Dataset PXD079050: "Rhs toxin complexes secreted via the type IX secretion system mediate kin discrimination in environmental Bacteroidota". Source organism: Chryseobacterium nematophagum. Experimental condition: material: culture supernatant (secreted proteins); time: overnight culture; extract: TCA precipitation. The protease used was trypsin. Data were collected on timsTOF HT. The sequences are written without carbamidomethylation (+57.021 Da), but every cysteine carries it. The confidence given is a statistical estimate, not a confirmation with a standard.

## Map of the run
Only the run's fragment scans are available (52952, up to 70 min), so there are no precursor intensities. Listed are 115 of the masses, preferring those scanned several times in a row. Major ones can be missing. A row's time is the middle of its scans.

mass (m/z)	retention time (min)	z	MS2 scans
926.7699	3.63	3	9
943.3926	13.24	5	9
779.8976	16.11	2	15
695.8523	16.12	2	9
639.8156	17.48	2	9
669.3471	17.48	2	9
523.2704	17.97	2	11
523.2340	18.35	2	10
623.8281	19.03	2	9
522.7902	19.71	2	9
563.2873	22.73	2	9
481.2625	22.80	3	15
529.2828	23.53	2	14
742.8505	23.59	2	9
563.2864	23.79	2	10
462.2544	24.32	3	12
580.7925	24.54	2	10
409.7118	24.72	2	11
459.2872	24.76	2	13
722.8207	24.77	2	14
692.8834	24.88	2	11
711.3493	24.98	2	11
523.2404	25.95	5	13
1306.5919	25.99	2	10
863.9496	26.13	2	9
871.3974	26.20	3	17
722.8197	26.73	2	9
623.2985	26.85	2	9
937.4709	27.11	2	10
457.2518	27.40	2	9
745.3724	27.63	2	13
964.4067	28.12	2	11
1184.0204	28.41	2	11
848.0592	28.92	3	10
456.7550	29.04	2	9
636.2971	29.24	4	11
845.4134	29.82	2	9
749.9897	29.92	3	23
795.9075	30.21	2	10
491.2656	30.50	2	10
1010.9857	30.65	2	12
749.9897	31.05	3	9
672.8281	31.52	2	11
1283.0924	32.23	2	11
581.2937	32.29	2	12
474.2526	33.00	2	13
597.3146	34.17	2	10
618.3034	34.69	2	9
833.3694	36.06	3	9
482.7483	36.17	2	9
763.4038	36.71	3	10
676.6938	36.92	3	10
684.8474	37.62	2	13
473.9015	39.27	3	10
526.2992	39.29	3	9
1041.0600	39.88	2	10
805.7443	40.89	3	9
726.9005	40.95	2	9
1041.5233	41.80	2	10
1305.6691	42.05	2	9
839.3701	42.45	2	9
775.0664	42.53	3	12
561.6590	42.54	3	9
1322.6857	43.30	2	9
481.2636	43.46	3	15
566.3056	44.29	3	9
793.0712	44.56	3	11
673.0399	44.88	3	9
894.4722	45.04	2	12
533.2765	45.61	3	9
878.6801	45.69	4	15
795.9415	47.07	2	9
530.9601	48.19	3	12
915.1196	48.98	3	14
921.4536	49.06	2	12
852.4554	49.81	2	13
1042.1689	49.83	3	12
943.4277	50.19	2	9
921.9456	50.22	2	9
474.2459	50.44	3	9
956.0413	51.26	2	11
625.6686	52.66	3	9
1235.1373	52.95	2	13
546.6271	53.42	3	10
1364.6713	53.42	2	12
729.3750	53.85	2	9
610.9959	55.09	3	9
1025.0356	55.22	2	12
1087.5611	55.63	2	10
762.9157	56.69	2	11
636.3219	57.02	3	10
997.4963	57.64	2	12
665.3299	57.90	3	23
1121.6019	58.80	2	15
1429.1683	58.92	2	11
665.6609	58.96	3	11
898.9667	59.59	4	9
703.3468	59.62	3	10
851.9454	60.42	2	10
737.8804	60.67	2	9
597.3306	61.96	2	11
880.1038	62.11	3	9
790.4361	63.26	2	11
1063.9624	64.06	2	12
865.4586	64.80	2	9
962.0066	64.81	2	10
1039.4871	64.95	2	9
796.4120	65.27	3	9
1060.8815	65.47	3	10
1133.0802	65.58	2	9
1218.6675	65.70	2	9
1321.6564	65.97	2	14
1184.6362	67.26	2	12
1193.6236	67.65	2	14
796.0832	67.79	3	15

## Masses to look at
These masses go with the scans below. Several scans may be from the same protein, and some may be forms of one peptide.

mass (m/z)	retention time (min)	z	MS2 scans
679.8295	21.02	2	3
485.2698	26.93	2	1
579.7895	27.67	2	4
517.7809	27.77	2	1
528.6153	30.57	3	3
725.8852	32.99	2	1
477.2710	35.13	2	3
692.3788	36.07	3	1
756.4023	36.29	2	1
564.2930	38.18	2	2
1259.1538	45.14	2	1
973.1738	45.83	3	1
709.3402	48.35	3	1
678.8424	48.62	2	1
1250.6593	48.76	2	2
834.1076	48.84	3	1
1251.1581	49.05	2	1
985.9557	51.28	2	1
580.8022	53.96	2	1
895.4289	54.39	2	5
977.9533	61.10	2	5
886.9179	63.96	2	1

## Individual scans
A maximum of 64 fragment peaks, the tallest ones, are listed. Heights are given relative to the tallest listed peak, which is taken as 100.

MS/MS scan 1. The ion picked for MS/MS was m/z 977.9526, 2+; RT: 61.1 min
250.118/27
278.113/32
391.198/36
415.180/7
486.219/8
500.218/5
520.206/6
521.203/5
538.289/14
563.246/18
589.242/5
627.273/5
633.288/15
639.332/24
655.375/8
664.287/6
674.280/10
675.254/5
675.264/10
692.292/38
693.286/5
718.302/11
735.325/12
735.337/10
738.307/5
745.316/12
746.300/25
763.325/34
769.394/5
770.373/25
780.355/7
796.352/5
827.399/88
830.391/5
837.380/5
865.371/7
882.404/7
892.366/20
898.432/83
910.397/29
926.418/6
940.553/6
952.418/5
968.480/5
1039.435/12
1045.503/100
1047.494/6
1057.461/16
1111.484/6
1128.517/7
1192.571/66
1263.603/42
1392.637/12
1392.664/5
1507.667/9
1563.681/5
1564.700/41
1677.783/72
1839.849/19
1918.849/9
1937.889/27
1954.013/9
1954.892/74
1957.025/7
Assignments: 250.118 a2, 278.113 b2, 391.198 b3, 415.180 internal-LGDE, 538.289 y4, 563.246 b5, 639.332 y5, 674.280 b6-H2O, 675.264 b6-NH3, 692.292 b6, 745.316 b7-H2O, 746.300 b7-NH3, 763.325 b7, 770.373 y6, 827.399 y7, 830.391 y15-H2O^2, 882.404 a8, 898.432 y8, 910.397 b8, 1045.503 y9, 1057.461 b9, 1111.484 b10-NH3, 1192.571 y10, 1263.603 y11, 1392.664 y12, 1507.667 y13, 1564.700 y14, 1677.783 y15, 1954.892 parent
Likeliest peptide: NYLGDEAFFAGMTDYLK (confidence 0.99)

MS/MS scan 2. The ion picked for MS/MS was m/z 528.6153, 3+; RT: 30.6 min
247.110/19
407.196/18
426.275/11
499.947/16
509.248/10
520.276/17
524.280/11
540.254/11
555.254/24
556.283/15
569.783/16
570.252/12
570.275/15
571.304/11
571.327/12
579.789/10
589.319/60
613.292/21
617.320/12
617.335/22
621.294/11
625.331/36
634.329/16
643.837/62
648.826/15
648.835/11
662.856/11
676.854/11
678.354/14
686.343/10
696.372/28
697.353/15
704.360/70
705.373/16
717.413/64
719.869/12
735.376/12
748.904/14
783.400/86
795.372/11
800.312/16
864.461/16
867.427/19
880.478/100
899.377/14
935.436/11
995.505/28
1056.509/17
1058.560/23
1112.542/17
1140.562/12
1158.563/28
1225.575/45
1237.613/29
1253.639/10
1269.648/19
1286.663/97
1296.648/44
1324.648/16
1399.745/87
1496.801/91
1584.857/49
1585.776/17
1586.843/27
Assignments: 407.196 internal-KYD, 426.275 b4, 520.276 internal-LKYD, 570.252 internal-KYDY, 571.304 y5-H2O, 571.327 b5-H2O, 579.789 y9^2, 589.319 y5, 613.292 b10^2, 643.837 y10^2, 686.343 b6-H2O, 704.360 b6, 717.413 y6, 748.904 y12^2, 867.427 b7, 880.478 y7, 1140.562 y9-H2O, 1158.563 y9, 1225.575 b10, 1269.648 y10-NH3, 1286.663 y10, 1296.648 a11, 1324.648 b11, 1399.745 y11, 1496.801 y12
Likeliest peptide: SPLKYDYKDDVLK (confidence 0.99)

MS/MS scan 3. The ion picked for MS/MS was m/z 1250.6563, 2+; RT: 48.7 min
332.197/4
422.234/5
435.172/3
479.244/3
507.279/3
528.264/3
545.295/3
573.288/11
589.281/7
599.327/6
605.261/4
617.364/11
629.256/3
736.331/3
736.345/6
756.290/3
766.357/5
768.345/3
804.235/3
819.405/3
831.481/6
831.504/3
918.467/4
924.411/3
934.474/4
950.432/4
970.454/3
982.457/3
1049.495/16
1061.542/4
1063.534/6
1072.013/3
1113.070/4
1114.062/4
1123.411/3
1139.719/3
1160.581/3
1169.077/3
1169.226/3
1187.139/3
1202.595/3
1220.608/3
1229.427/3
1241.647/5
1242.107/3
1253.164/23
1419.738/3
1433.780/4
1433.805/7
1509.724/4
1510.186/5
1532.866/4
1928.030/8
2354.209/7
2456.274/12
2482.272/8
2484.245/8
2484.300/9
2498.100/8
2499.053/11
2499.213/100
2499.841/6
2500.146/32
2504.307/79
Assignments: 545.295 a5, 573.288 b5, 617.364 y6, 736.345 b6, 831.504 y8, 950.432 b8-H2O, 1049.495 b9-H2O, 1169.077 b21-NH3^2, 1241.647 parent-H2O^2, 1433.805 y13, 1532.866 y14, 1928.030 y17, 2354.209 b21
Likeliest peptide: TTQEIYMTVPDKYVTLSNGVLK (confidence 0.90)

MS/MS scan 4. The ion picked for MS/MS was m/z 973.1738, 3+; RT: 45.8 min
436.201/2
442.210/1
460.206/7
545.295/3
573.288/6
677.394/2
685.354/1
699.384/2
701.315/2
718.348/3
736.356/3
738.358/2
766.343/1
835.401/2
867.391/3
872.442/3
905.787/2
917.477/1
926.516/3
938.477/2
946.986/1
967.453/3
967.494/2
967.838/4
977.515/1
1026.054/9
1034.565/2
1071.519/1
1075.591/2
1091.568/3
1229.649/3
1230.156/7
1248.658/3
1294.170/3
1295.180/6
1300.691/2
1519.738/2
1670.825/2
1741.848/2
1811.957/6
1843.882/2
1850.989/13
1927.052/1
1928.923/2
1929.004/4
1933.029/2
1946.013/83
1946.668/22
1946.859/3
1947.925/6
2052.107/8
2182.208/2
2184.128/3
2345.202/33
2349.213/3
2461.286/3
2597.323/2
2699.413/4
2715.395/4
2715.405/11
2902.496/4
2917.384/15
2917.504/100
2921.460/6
Compared with scan 3, the neutral mass is about 417.20 Da heavier. The peaks in common include scan 3's b5 and b6. Shifted by that mass: scan 3's y6 to 1034.565 (y10 here), y13 to 1850.989 (y17 here), y17 to 2345.202 (y21 here).
Assignments: 436.201 y4, 460.206 b4, 545.295 a5, 573.288 b5, 677.394 y6, 718.348 b6-H2O, 736.356 b6, 835.401 b14^2, 867.391 b7, 917.477 y17-NH3^2, 967.494 parent-NH3^3, 1026.054 y19^2, 1034.565 y10, 1071.519 b19^2, 1091.568 y20^2, 1229.649 y22^2, 1230.156 y22^2 iso1, 1248.658 y12, 1294.170 y23^2, 1850.989 y17, 1933.029 y18-NH3, 2345.202 y21, 2597.323 b23, 2715.395 y24, 2917.504 parent
Likeliest peptide: TTQEIYMTVPDKYVTLSNGVLKDSSK (confidence 0.99)

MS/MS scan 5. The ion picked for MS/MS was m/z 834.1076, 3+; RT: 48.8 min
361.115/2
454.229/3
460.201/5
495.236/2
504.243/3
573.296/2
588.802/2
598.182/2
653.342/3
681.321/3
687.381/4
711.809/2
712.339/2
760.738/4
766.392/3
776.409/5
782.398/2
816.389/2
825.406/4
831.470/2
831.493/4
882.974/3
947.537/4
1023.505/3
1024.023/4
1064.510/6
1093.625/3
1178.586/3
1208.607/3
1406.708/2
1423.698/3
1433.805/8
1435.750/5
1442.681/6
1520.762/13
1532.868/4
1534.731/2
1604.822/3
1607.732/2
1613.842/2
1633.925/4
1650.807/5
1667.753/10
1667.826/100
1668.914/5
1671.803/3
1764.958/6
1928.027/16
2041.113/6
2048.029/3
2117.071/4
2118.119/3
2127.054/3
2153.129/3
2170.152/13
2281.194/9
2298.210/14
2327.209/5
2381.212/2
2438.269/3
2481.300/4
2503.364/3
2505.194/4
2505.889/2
The same neutral mass as scan 3, in a different charge state and at about the same time. Shared peaks include that scan's b5, y8, y13, y14 and y17.
Assignments: 460.201 b4, 504.243 internal-PDKY, 573.296 b5, 831.493 y8, 882.974 y16^2, 1093.625 y10, 1433.805 y13, 1532.868 y14, 1633.925 y15, 1764.958 y16, 1928.027 y17, 2041.113 y18, 2153.129 y19-NH3, 2170.152 y19, 2281.194 y20-NH3, 2298.210 y20
Likeliest peptide: TTQEIYMTVPDKYVTLSNGVLK (confidence 0.90)

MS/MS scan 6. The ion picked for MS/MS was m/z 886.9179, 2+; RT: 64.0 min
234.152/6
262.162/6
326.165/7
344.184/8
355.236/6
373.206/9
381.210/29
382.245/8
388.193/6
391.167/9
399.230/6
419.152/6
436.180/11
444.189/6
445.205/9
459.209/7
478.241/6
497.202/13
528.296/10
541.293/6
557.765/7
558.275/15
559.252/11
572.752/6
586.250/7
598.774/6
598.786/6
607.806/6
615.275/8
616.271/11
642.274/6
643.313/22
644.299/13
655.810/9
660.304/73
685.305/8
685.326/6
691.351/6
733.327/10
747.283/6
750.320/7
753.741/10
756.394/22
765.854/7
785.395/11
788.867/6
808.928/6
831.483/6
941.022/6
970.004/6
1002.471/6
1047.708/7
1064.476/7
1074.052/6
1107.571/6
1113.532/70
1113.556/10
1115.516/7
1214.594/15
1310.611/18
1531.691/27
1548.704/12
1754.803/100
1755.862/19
Assignments: 381.210 y3, 388.193 b3, 445.205 b4, 497.202 internal-DFFS, 559.252 b5, 598.786 y10-H2O^2, 643.313 y5, 655.810 y11-H2O^2, 660.304 b6, 733.327 internal-PEMIDF, 756.394 y6, 765.854 y13-H2O^2, 1113.532 y9, 1214.594 y10, 1310.611 y11-H2O, 1531.691 y13-NH3, 1548.704 y13
Likeliest peptide: (-17.03)-QIYGNTPEMIDFFSK (confidence 0.99)

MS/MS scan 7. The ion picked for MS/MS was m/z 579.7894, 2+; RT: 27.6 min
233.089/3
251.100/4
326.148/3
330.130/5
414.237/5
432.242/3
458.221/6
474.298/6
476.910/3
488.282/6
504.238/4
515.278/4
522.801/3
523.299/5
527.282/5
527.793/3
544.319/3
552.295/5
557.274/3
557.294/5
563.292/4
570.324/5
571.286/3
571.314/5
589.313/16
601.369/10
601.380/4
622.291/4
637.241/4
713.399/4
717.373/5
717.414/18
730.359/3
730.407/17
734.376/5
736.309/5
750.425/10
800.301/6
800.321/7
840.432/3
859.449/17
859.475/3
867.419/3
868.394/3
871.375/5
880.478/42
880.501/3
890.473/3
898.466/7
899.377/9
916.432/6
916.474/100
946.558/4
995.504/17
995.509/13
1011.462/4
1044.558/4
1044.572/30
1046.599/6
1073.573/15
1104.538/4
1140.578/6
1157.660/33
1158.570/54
Relative to scan 2, this peptide measures about 425.26 Da lighter. Recurring here: scan 2's y5, y6 and y7. Shifted by that mass: scan 2's b10 to 800.301 (b6 here), b11 to 899.377 (b7 here).
Assignments: 251.100 a2, 330.130 internal-DDV, 458.221 internal-KDDV, 571.314 y5-H2O, 589.313 y5, 717.414 y6, 800.301 b6, 880.478 y7, 899.377 b7, 995.504 y8, 1158.570 parent
Likeliest peptide: YDYKDDVLK (confidence 0.99)
Another precursor seems to contribute: LKGEELALER, 2+, precursor 579.33. Ions: 488.282 y4, 557.294 b5, 601.369 y5, 730.407 y6, 859.449 y7, 916.474 y8, 1044.572 y9

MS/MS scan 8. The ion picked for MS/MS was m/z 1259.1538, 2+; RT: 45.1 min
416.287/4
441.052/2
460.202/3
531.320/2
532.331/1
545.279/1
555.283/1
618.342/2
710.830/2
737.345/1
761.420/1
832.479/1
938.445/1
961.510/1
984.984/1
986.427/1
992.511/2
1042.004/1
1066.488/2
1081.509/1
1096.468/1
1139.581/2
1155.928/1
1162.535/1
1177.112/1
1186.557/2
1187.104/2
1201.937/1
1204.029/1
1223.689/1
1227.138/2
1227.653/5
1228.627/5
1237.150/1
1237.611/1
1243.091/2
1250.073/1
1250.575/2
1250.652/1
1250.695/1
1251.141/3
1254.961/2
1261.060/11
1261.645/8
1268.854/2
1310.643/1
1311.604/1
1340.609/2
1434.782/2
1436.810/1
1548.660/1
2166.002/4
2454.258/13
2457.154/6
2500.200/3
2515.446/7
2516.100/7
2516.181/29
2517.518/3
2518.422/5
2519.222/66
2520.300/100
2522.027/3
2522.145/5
Assignments: none
Likeliest peptide: no confident match

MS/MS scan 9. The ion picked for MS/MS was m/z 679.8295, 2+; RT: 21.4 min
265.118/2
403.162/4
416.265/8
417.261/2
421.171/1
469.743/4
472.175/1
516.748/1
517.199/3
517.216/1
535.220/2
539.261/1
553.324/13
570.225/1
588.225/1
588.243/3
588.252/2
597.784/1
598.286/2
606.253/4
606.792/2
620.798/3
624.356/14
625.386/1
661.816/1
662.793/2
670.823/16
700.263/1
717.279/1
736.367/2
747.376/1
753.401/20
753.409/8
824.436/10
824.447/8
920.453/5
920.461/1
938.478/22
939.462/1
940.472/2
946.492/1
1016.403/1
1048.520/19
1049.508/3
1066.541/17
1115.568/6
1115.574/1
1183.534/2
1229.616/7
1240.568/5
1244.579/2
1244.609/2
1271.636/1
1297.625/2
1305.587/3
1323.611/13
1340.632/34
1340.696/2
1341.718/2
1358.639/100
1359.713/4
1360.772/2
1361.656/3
Assignments: 265.118 a2, 403.162 b3-H2O, 416.265 y3, 421.171 b3, 469.743 y8^2, 517.199 b4-H2O, 535.220 b4, 553.324 y4, 588.243 b5-H2O, 606.253 b5, 606.792 y10-NH3^2, 624.356 y5, 670.823 parent-H2O^2, 717.279 b6-H2O, 736.367 y6-NH3, 753.401 y6, 824.436 y7, 920.461 y8-H2O, 938.478 y8, 1048.520 y9-H2O, 1049.508 y9-NH3, 1066.541 y9, 1229.616 y10, 1358.639 parent
Likeliest peptide: EYQNAEAHQLR (confidence 0.99)

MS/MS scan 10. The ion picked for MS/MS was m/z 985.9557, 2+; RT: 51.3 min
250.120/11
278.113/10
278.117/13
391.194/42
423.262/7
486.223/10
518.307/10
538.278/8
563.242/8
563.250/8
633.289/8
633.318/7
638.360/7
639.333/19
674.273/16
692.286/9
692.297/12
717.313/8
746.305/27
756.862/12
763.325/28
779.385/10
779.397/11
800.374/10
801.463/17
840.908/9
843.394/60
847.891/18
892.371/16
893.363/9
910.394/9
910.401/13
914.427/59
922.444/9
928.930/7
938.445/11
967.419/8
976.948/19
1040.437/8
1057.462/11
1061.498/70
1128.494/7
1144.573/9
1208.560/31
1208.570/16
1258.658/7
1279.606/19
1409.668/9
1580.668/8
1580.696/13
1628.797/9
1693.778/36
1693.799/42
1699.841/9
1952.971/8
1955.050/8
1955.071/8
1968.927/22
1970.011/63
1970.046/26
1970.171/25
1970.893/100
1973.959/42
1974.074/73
Compared with scan 1, this peptide measures about 16.01 Da heavier. Recurring here: scan 1's b3, b5, b6, b7, b8, b9, y4 and y5. Shifted by that mass: that scan's y7 to 843.394, y8 to 914.427, y9 to 1061.498, y10 to 1208.570, y11 to 1279.606.
Assignments: 250.120 a2, 278.113 b2, 391.194 b3, 423.262 y3, 538.278 y4, 563.250 b5, 639.333 y5, 674.273 b6-H2O, 692.286 b6, 746.305 b7-NH3, 763.325 b7, 779.397 y7-CH4SO, 843.394 y7, 892.371 b8-H2O, 893.363 b8-NH3, 910.394 b8, 914.427 y8, 928.930 y16^2, 976.948 parent-H2O^2, 1040.437 b9-NH3, 1057.462 b9, 1061.498 y9, 1128.494 b10, 1144.573 y10-CH4SO, 1208.570 y10, 1279.606 y11, 1580.696 y14, 1693.778 y15, 1970.893 parent
Likeliest peptide: NYLGDEAFFAGM(+15.99)TDYLK (confidence 0.99)

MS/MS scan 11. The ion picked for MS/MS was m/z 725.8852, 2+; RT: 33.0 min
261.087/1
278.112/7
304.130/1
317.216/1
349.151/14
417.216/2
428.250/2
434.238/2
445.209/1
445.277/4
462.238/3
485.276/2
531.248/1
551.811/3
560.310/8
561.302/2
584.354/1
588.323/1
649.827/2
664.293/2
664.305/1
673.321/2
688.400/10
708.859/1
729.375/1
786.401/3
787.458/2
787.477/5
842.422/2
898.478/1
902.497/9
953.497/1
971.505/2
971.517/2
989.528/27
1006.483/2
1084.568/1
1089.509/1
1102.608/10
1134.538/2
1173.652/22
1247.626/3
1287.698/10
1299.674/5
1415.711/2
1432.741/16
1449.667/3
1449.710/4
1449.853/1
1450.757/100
Assignments: 261.087 b2-NH3, 278.112 b2, 317.216 y3, 349.151 b3, 428.250 y4-NH3, 434.238 a4, 445.209 b4-NH3, 445.277 y4, 462.238 b4, 531.248 b5-H2O, 551.811 y10^2, 560.310 y5, 664.293 b6, 688.400 y6, 787.458 y7, 902.497 y8, 971.517 y9-H2O, 989.528 y9, 1006.483 b9, 1102.608 y10, 1134.538 b10, 1173.652 y11, 1247.626 b11, 1287.698 y12, 1450.757 parent
Likeliest peptide: YNALSDVKDQLGK (confidence 0.99)

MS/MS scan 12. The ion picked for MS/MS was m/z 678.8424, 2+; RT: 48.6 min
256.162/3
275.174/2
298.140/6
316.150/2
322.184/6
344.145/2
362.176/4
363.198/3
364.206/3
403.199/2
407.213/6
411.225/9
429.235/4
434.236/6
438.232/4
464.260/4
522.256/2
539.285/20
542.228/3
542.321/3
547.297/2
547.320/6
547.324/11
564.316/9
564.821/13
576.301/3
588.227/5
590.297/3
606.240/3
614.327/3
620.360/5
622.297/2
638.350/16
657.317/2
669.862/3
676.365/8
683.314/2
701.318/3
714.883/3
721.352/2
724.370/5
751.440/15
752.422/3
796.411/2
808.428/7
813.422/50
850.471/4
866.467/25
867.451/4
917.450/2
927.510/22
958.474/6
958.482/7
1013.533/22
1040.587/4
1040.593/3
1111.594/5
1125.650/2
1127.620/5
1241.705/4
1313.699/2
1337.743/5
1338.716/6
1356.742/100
Assignments: 275.174 y2, 316.150 a3, 344.145 b3, 429.235 internal-DLVT, 438.232 y3, 522.256 y4-NH3, 539.285 y4, 588.227 b5-H2O, 606.240 b5, 614.327 y10^2, 638.350 y5, 701.318 b6-H2O, 751.440 y6, 866.467 y7, 1013.533 y8
Likeliest peptide: EDVFDLVTYQK (confidence 0.99)

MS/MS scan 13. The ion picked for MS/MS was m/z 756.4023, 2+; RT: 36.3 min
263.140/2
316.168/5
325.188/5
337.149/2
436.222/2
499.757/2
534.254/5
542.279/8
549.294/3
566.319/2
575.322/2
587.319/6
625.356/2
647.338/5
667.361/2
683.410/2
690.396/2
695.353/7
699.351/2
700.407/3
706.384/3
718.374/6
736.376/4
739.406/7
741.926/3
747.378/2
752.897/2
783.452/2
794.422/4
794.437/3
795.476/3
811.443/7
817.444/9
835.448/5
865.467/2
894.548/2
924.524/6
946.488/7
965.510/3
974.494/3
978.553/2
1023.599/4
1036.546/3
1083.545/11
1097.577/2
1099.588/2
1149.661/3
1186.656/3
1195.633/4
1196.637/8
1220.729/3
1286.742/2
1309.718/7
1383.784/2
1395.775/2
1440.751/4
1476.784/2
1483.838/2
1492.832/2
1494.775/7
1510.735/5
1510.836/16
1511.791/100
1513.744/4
Assignments: 316.168 b3, 534.254 y5, 542.279 y10^2, 566.319 b5, 647.338 y6, 667.361 a6, 695.353 b6, 718.374 y7, 747.378 parent-H2O^2, 794.422 b7, 817.444 y8, 865.467 b8, 946.488 y9, 978.553 b9, 1083.545 y10, 1196.637 y11, 1309.718 y12, 1440.751 y13, 1511.791 parent
Likeliest peptide: AMLIHEVALDTNGK (confidence 0.99)

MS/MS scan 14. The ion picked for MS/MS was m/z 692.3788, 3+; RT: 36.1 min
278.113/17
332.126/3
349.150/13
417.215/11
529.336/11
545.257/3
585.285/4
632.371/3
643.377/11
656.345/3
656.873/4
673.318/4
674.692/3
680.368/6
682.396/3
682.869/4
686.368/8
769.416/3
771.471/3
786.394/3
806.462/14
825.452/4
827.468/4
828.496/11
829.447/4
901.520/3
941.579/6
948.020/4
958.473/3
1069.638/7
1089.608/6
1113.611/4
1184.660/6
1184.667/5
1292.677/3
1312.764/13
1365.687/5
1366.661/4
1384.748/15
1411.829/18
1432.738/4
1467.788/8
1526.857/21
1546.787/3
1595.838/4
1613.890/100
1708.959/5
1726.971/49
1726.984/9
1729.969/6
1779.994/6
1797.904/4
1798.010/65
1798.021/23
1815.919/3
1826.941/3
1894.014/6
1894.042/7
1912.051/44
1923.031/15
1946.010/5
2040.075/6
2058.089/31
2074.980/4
Relative to scan 11, the neutral mass is about 624.36 Da heavier. Shared peaks include that scan's b2 and b3. Shifted by that mass: scan 11's y3 to 941.579 (y9 here), y4 to 1069.638 (y10 here), y5 to 1184.660 (y11 here), y6 to 1312.764 (y12 here), y7 to 1411.829 (y13 here).
Assignments: 278.113 b2, 332.126 b3-NH3, 349.150 b3, 529.336 y5, 643.377 y6, 686.368 parent-H2O^3, 771.471 y7, 828.496 y8, 941.579 y9, 948.020 y18-NH3^2, 1069.638 y10, 1184.660 y11, 1312.764 y12, 1411.829 y13, 1432.738 b13, 1526.857 y14, 1546.787 b14, 1613.890 y15, 1708.959 y16-H2O, 1726.971 y16, 1779.994 y17-H2O, 1797.904 b17-H2O, 1798.010 y17, 1815.919 b17, 1894.042 y18-H2O, 1912.051 y18
Likeliest peptide: YNALSDVKDQLGKNPTAIK (confidence 0.99)

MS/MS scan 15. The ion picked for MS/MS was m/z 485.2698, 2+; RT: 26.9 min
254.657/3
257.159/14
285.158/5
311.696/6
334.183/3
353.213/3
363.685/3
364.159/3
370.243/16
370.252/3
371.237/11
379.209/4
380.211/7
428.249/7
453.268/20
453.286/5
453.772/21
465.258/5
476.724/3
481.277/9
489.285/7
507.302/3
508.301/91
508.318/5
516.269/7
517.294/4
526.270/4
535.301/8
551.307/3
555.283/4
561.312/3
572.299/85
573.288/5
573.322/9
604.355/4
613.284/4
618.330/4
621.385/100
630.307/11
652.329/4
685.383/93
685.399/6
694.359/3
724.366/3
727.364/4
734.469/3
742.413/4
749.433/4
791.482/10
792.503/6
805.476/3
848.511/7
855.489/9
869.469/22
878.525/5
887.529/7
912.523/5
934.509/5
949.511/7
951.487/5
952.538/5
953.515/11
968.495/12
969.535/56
Assignments: 257.159 a4, 285.158 b4, 428.249 y7^2, 453.268 parent-CH4SO^2, 453.772 parent-CH4SO^2 iso1, 507.302 a6, 508.301 y4-CH4SO, 517.294 b6-H2O, 535.301 b6, 572.299 y4, 621.385 y5-CH4SO, 685.383 y5, 734.469 y6-CH4SO, 848.511 y8-CH4SO, 855.489 y7, 969.535 parent
Likeliest peptide: GGGILHM(+15.99)LR (confidence 0.99)

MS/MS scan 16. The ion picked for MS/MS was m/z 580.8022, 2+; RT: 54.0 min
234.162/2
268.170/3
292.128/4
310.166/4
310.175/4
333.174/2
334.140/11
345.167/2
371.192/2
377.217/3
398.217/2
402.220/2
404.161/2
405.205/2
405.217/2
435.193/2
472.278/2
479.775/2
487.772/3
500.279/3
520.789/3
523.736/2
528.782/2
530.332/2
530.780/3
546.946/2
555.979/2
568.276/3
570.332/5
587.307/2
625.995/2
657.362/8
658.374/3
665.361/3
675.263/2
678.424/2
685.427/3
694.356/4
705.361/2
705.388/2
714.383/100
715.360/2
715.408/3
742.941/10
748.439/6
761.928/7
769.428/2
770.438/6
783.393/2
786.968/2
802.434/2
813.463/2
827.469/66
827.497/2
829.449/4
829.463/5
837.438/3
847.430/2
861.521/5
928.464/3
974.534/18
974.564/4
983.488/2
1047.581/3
Assignments: none
Likeliest peptide: not identified

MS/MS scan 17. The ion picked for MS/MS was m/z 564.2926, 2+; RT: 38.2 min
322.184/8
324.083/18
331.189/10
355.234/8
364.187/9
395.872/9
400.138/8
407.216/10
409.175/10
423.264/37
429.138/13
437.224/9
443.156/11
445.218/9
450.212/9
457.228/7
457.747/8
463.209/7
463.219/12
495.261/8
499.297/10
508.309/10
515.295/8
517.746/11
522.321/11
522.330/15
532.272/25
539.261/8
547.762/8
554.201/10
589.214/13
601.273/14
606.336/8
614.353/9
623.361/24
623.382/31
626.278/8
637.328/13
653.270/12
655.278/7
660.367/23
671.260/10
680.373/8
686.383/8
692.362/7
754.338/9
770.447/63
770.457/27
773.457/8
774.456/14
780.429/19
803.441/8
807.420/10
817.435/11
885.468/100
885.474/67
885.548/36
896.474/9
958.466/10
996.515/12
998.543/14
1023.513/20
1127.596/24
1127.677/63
Assignments: 364.187 internal-TVY, 423.264 y3, 463.219 internal-DFTV, 522.330 y4, 623.382 y5, 770.447 y6, 885.474 y7, 996.515 y8-NH3
Likeliest peptide: NQDFTVYIK (confidence 0.99)

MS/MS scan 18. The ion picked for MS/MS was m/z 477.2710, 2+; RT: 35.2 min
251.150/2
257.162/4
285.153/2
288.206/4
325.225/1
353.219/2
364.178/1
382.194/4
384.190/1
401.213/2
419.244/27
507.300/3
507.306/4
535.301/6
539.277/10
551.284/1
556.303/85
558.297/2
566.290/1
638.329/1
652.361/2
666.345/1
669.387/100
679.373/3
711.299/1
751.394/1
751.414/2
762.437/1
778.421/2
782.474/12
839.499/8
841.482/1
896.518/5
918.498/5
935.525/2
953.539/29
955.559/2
Compared with scan 15, the neutral mass is about 16.00 Da lighter. Shared peaks include that scan's b4 and b6. Shifted by that mass: that scan's y4 to 556.303, y5 to 669.387, y7 to 839.499.
Assignments: 251.150 internal-LH, 257.162 a4, 285.153 b4, 288.206 y2, 382.194 internal-LHM, 419.244 y3, 507.306 a6, 535.301 b6, 539.277 y4-NH3, 556.303 y4, 652.361 y5-NH3, 666.345 b7, 669.387 y5, 782.474 y6, 839.499 y7, 896.518 y8, 953.539 parent
Likeliest peptide: GGGILHMLR (confidence 0.99)

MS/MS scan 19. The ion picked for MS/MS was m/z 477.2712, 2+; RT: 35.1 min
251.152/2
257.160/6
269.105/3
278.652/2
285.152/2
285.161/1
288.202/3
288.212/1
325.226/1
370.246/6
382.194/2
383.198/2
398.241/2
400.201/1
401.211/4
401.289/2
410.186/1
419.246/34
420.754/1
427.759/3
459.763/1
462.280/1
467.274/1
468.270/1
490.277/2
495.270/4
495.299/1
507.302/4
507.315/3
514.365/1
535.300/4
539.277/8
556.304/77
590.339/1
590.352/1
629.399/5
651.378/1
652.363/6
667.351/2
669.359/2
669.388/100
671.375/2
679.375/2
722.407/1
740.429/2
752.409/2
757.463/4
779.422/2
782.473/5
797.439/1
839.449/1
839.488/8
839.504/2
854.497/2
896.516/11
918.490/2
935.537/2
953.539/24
Same precursor as scan 18 and at about the same time. Shared peaks include scan 18's b6, y2, y3, y4, y5, y6, y7 and y8.
Assignments: 251.152 internal-LH, 257.160 a4, 269.105 internal-HM, 278.652 y4^2, 285.152 b4, 288.202 y2, 370.246 a5, 382.194 internal-LHM, 398.241 b5, 419.246 y3, 468.270 parent-H2O^2, 507.302 a6, 535.300 b6, 539.277 y4-NH3, 556.304 y4, 652.363 y5-NH3, 669.388 y5, 779.422 b8, 782.473 y6, 839.488 y7, 896.516 y8, 953.539 parent
Likeliest peptide: GGGILHMLR (confidence 0.99)

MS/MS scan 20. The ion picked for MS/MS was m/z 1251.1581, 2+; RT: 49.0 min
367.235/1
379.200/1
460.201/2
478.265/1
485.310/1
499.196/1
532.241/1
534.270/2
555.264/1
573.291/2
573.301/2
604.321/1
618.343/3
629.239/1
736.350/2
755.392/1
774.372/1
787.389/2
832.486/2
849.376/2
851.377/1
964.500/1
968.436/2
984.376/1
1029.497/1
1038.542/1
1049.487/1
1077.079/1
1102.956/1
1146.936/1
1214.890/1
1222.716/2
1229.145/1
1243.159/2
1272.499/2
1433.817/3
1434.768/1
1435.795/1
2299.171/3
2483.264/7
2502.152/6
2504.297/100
Against scan 5, this peptide measures about 1.00 Da heavier. Recurring here: scan 5's b4 and b5. Shifted by that mass: scan 5's y8 to 832.486, y20 to 2299.171.
Assignments: 460.201 b4, 573.291 b5, 618.343 y6, 736.350 b6, 832.486 y8, 849.376 b7-H2O, 968.436 b8, 1049.487 b9-H2O, 1077.079 y19-H2O^2, 1222.716 y11, 1434.768 y13, 2299.171 y20
Likeliest peptide: TTQEIYMTVPDKYVTLSN(+0.98)GVLK (confidence 0.65)

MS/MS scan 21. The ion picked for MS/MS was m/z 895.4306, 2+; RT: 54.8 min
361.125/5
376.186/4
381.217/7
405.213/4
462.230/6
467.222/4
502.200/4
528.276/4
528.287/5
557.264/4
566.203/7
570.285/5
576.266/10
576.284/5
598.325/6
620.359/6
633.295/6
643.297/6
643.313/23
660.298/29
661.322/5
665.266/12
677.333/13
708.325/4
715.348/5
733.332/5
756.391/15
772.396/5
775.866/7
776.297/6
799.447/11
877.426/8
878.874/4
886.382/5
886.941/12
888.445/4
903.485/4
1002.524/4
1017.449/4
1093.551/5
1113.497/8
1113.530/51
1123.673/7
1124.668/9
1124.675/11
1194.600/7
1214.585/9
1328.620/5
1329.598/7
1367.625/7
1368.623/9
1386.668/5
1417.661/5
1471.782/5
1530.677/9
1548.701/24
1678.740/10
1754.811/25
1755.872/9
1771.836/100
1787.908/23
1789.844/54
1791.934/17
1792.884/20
Relative to scan 6, this peptide measures about 17.03 Da heavier. The peaks in common include that scan's y3, y5, y6, y9, y10 and y13. Moved by the same mass: scan 6's b3 to 405.213, b4 to 462.230, b5 to 576.284, b6 to 677.333.
Assignments: 376.186 internal-IDF, 381.217 y3, 405.213 b3, 462.230 b4, 528.287 y4, 557.264 y9^2, 576.284 b5, 643.313 y5, 660.298 b6-NH3, 677.333 b6, 756.391 y6, 886.382 b8-NH3, 1017.449 b9-NH3, 1113.530 y9, 1214.585 y10, 1328.620 y11, 1367.625 y12-H2O, 1368.623 y12-NH3, 1530.677 y13-H2O, 1548.701 y13, 1789.844 parent
Likeliest peptide: QIYGNTPEMIDFFSK (confidence 0.99)

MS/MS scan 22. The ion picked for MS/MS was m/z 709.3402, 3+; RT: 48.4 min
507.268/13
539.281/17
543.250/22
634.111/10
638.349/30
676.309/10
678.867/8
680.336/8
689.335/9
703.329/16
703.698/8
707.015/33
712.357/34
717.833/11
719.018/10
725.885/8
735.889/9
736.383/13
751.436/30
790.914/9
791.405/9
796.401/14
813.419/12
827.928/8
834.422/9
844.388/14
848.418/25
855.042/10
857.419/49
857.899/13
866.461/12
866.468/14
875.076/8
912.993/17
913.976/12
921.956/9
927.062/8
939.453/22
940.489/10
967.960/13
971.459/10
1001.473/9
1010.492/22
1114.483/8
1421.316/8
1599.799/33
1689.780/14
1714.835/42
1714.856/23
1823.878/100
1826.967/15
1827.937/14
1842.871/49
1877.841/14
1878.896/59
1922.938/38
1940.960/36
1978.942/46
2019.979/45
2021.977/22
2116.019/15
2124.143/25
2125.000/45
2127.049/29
Compared with scan 12, the neutral mass is about 769.33 Da heavier. The peaks in common include that scan's y4, y5, y6 and y7.
Assignments: 507.268 y8^2, 539.281 y4, 638.349 y5, 703.329 parent-H2O^3, 751.436 y6, 791.405 y13-H2O^2, 866.461 y7, 939.453 y15^2, 1599.799 y13, 1714.835 y14, 1978.942 y16
Likeliest peptide: FTYDSREDVFDLVTYQK (confidence 0.99)

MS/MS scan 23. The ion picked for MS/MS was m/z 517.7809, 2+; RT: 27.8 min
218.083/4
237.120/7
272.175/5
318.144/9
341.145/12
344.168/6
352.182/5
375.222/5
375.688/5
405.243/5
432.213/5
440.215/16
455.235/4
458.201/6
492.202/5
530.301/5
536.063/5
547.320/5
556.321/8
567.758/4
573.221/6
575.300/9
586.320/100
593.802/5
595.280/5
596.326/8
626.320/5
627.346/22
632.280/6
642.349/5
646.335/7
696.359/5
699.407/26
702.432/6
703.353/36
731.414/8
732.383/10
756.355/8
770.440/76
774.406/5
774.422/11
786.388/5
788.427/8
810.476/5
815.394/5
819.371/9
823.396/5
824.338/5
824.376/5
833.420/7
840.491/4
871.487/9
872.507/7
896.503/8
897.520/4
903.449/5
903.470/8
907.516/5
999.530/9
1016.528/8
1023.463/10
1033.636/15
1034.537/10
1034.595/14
Assignments: 237.120 a2, 318.144 b3-H2O, 341.145 internal-PNE, 375.222 y3, 440.215 internal-PNEV, 586.320 y5, 699.407 y6, 770.440 y7, 871.487 y8
Likeliest peptide: YTALPNEVK (confidence 0.99)

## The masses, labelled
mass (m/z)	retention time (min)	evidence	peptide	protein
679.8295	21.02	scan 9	EYQNAEAHQLR	Aminopeptidase N (A0A3M7LBM9)
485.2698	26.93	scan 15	GGGILHM(+15.99)LR	Aminopeptidase N (A0A3M7LBM9)
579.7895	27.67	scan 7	YDYKDDVLK	Aminopeptidase N (A0A3M7LBM9)
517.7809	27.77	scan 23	YTALPNEVK	Aminopeptidase N (A0A3M7LBM9)
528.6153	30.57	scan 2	SPLKYDYKDDVLK	Aminopeptidase N (A0A3M7LBM9)
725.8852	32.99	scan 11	YNALSDVKDQLGK	Aminopeptidase N (A0A3M7LBM9)
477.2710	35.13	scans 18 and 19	GGGILHMLR	Aminopeptidase N (A0A3M7LBM9)
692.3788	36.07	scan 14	YNALSDVKDQLGKNPTAIK	Aminopeptidase N (A0A3M7LBM9)
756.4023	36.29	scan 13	AMLIHEVALDTNGK	Aminopeptidase N (A0A3M7LBM9)
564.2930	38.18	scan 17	NQDFTVYIK	Aminopeptidase N (A0A3M7LBM9)
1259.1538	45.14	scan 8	no label	-
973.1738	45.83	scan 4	TTQEIYMTVPDKYVTLSNGVLKDSSK	Aminopeptidase N (A0A3M7LBM9)
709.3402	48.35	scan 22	FTYDSREDVFDLVTYQK	Aminopeptidase N (A0A3M7LBM9)
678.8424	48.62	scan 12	EDVFDLVTYQK	Aminopeptidase N (A0A3M7LBM9)
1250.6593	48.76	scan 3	TTQEIYMTVPDKYVTLSNGVLK	Aminopeptidase N (A0A3M7LBM9)
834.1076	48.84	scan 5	TTQEIYMTVPDKYVTLSNGVLK	Aminopeptidase N (A0A3M7LBM9)
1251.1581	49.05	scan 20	TTQEIYMTVPDKYVTLSN(+0.98)GVLK (uncertain)	Aminopeptidase N (A0A3M7LBM9), if the peptide is right
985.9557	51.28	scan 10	NYLGDEAFFAGM(+15.99)TDYLK	Aminopeptidase N (A0A3M7LBM9)
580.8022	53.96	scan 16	no label	-
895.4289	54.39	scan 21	QIYGNTPEMIDFFSK	Aminopeptidase N (A0A3M7LBM9)
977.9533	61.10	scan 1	NYLGDEAFFAGMTDYLK	Aminopeptidase N (A0A3M7LBM9)
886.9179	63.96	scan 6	(-17.03)-QIYGNTPEMIDFFSK	Aminopeptidase N (A0A3M7LBM9)

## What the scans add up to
- Scans 1, 2, 3, 4, 5, 6, 7, 9, 10, 11, 12, 13, 14, 15, 17, 18, 19, 21, 22 and 23: 15 peptides of Aminopeptidase N (D1632_07385, A0A3M7LBM9). These scans cover residues 82-95, 97-109, 119-136, 188-213, 267-281, 404-446, 449-459 and 586-604 of its 836 residues. Scan 20 may belong here too.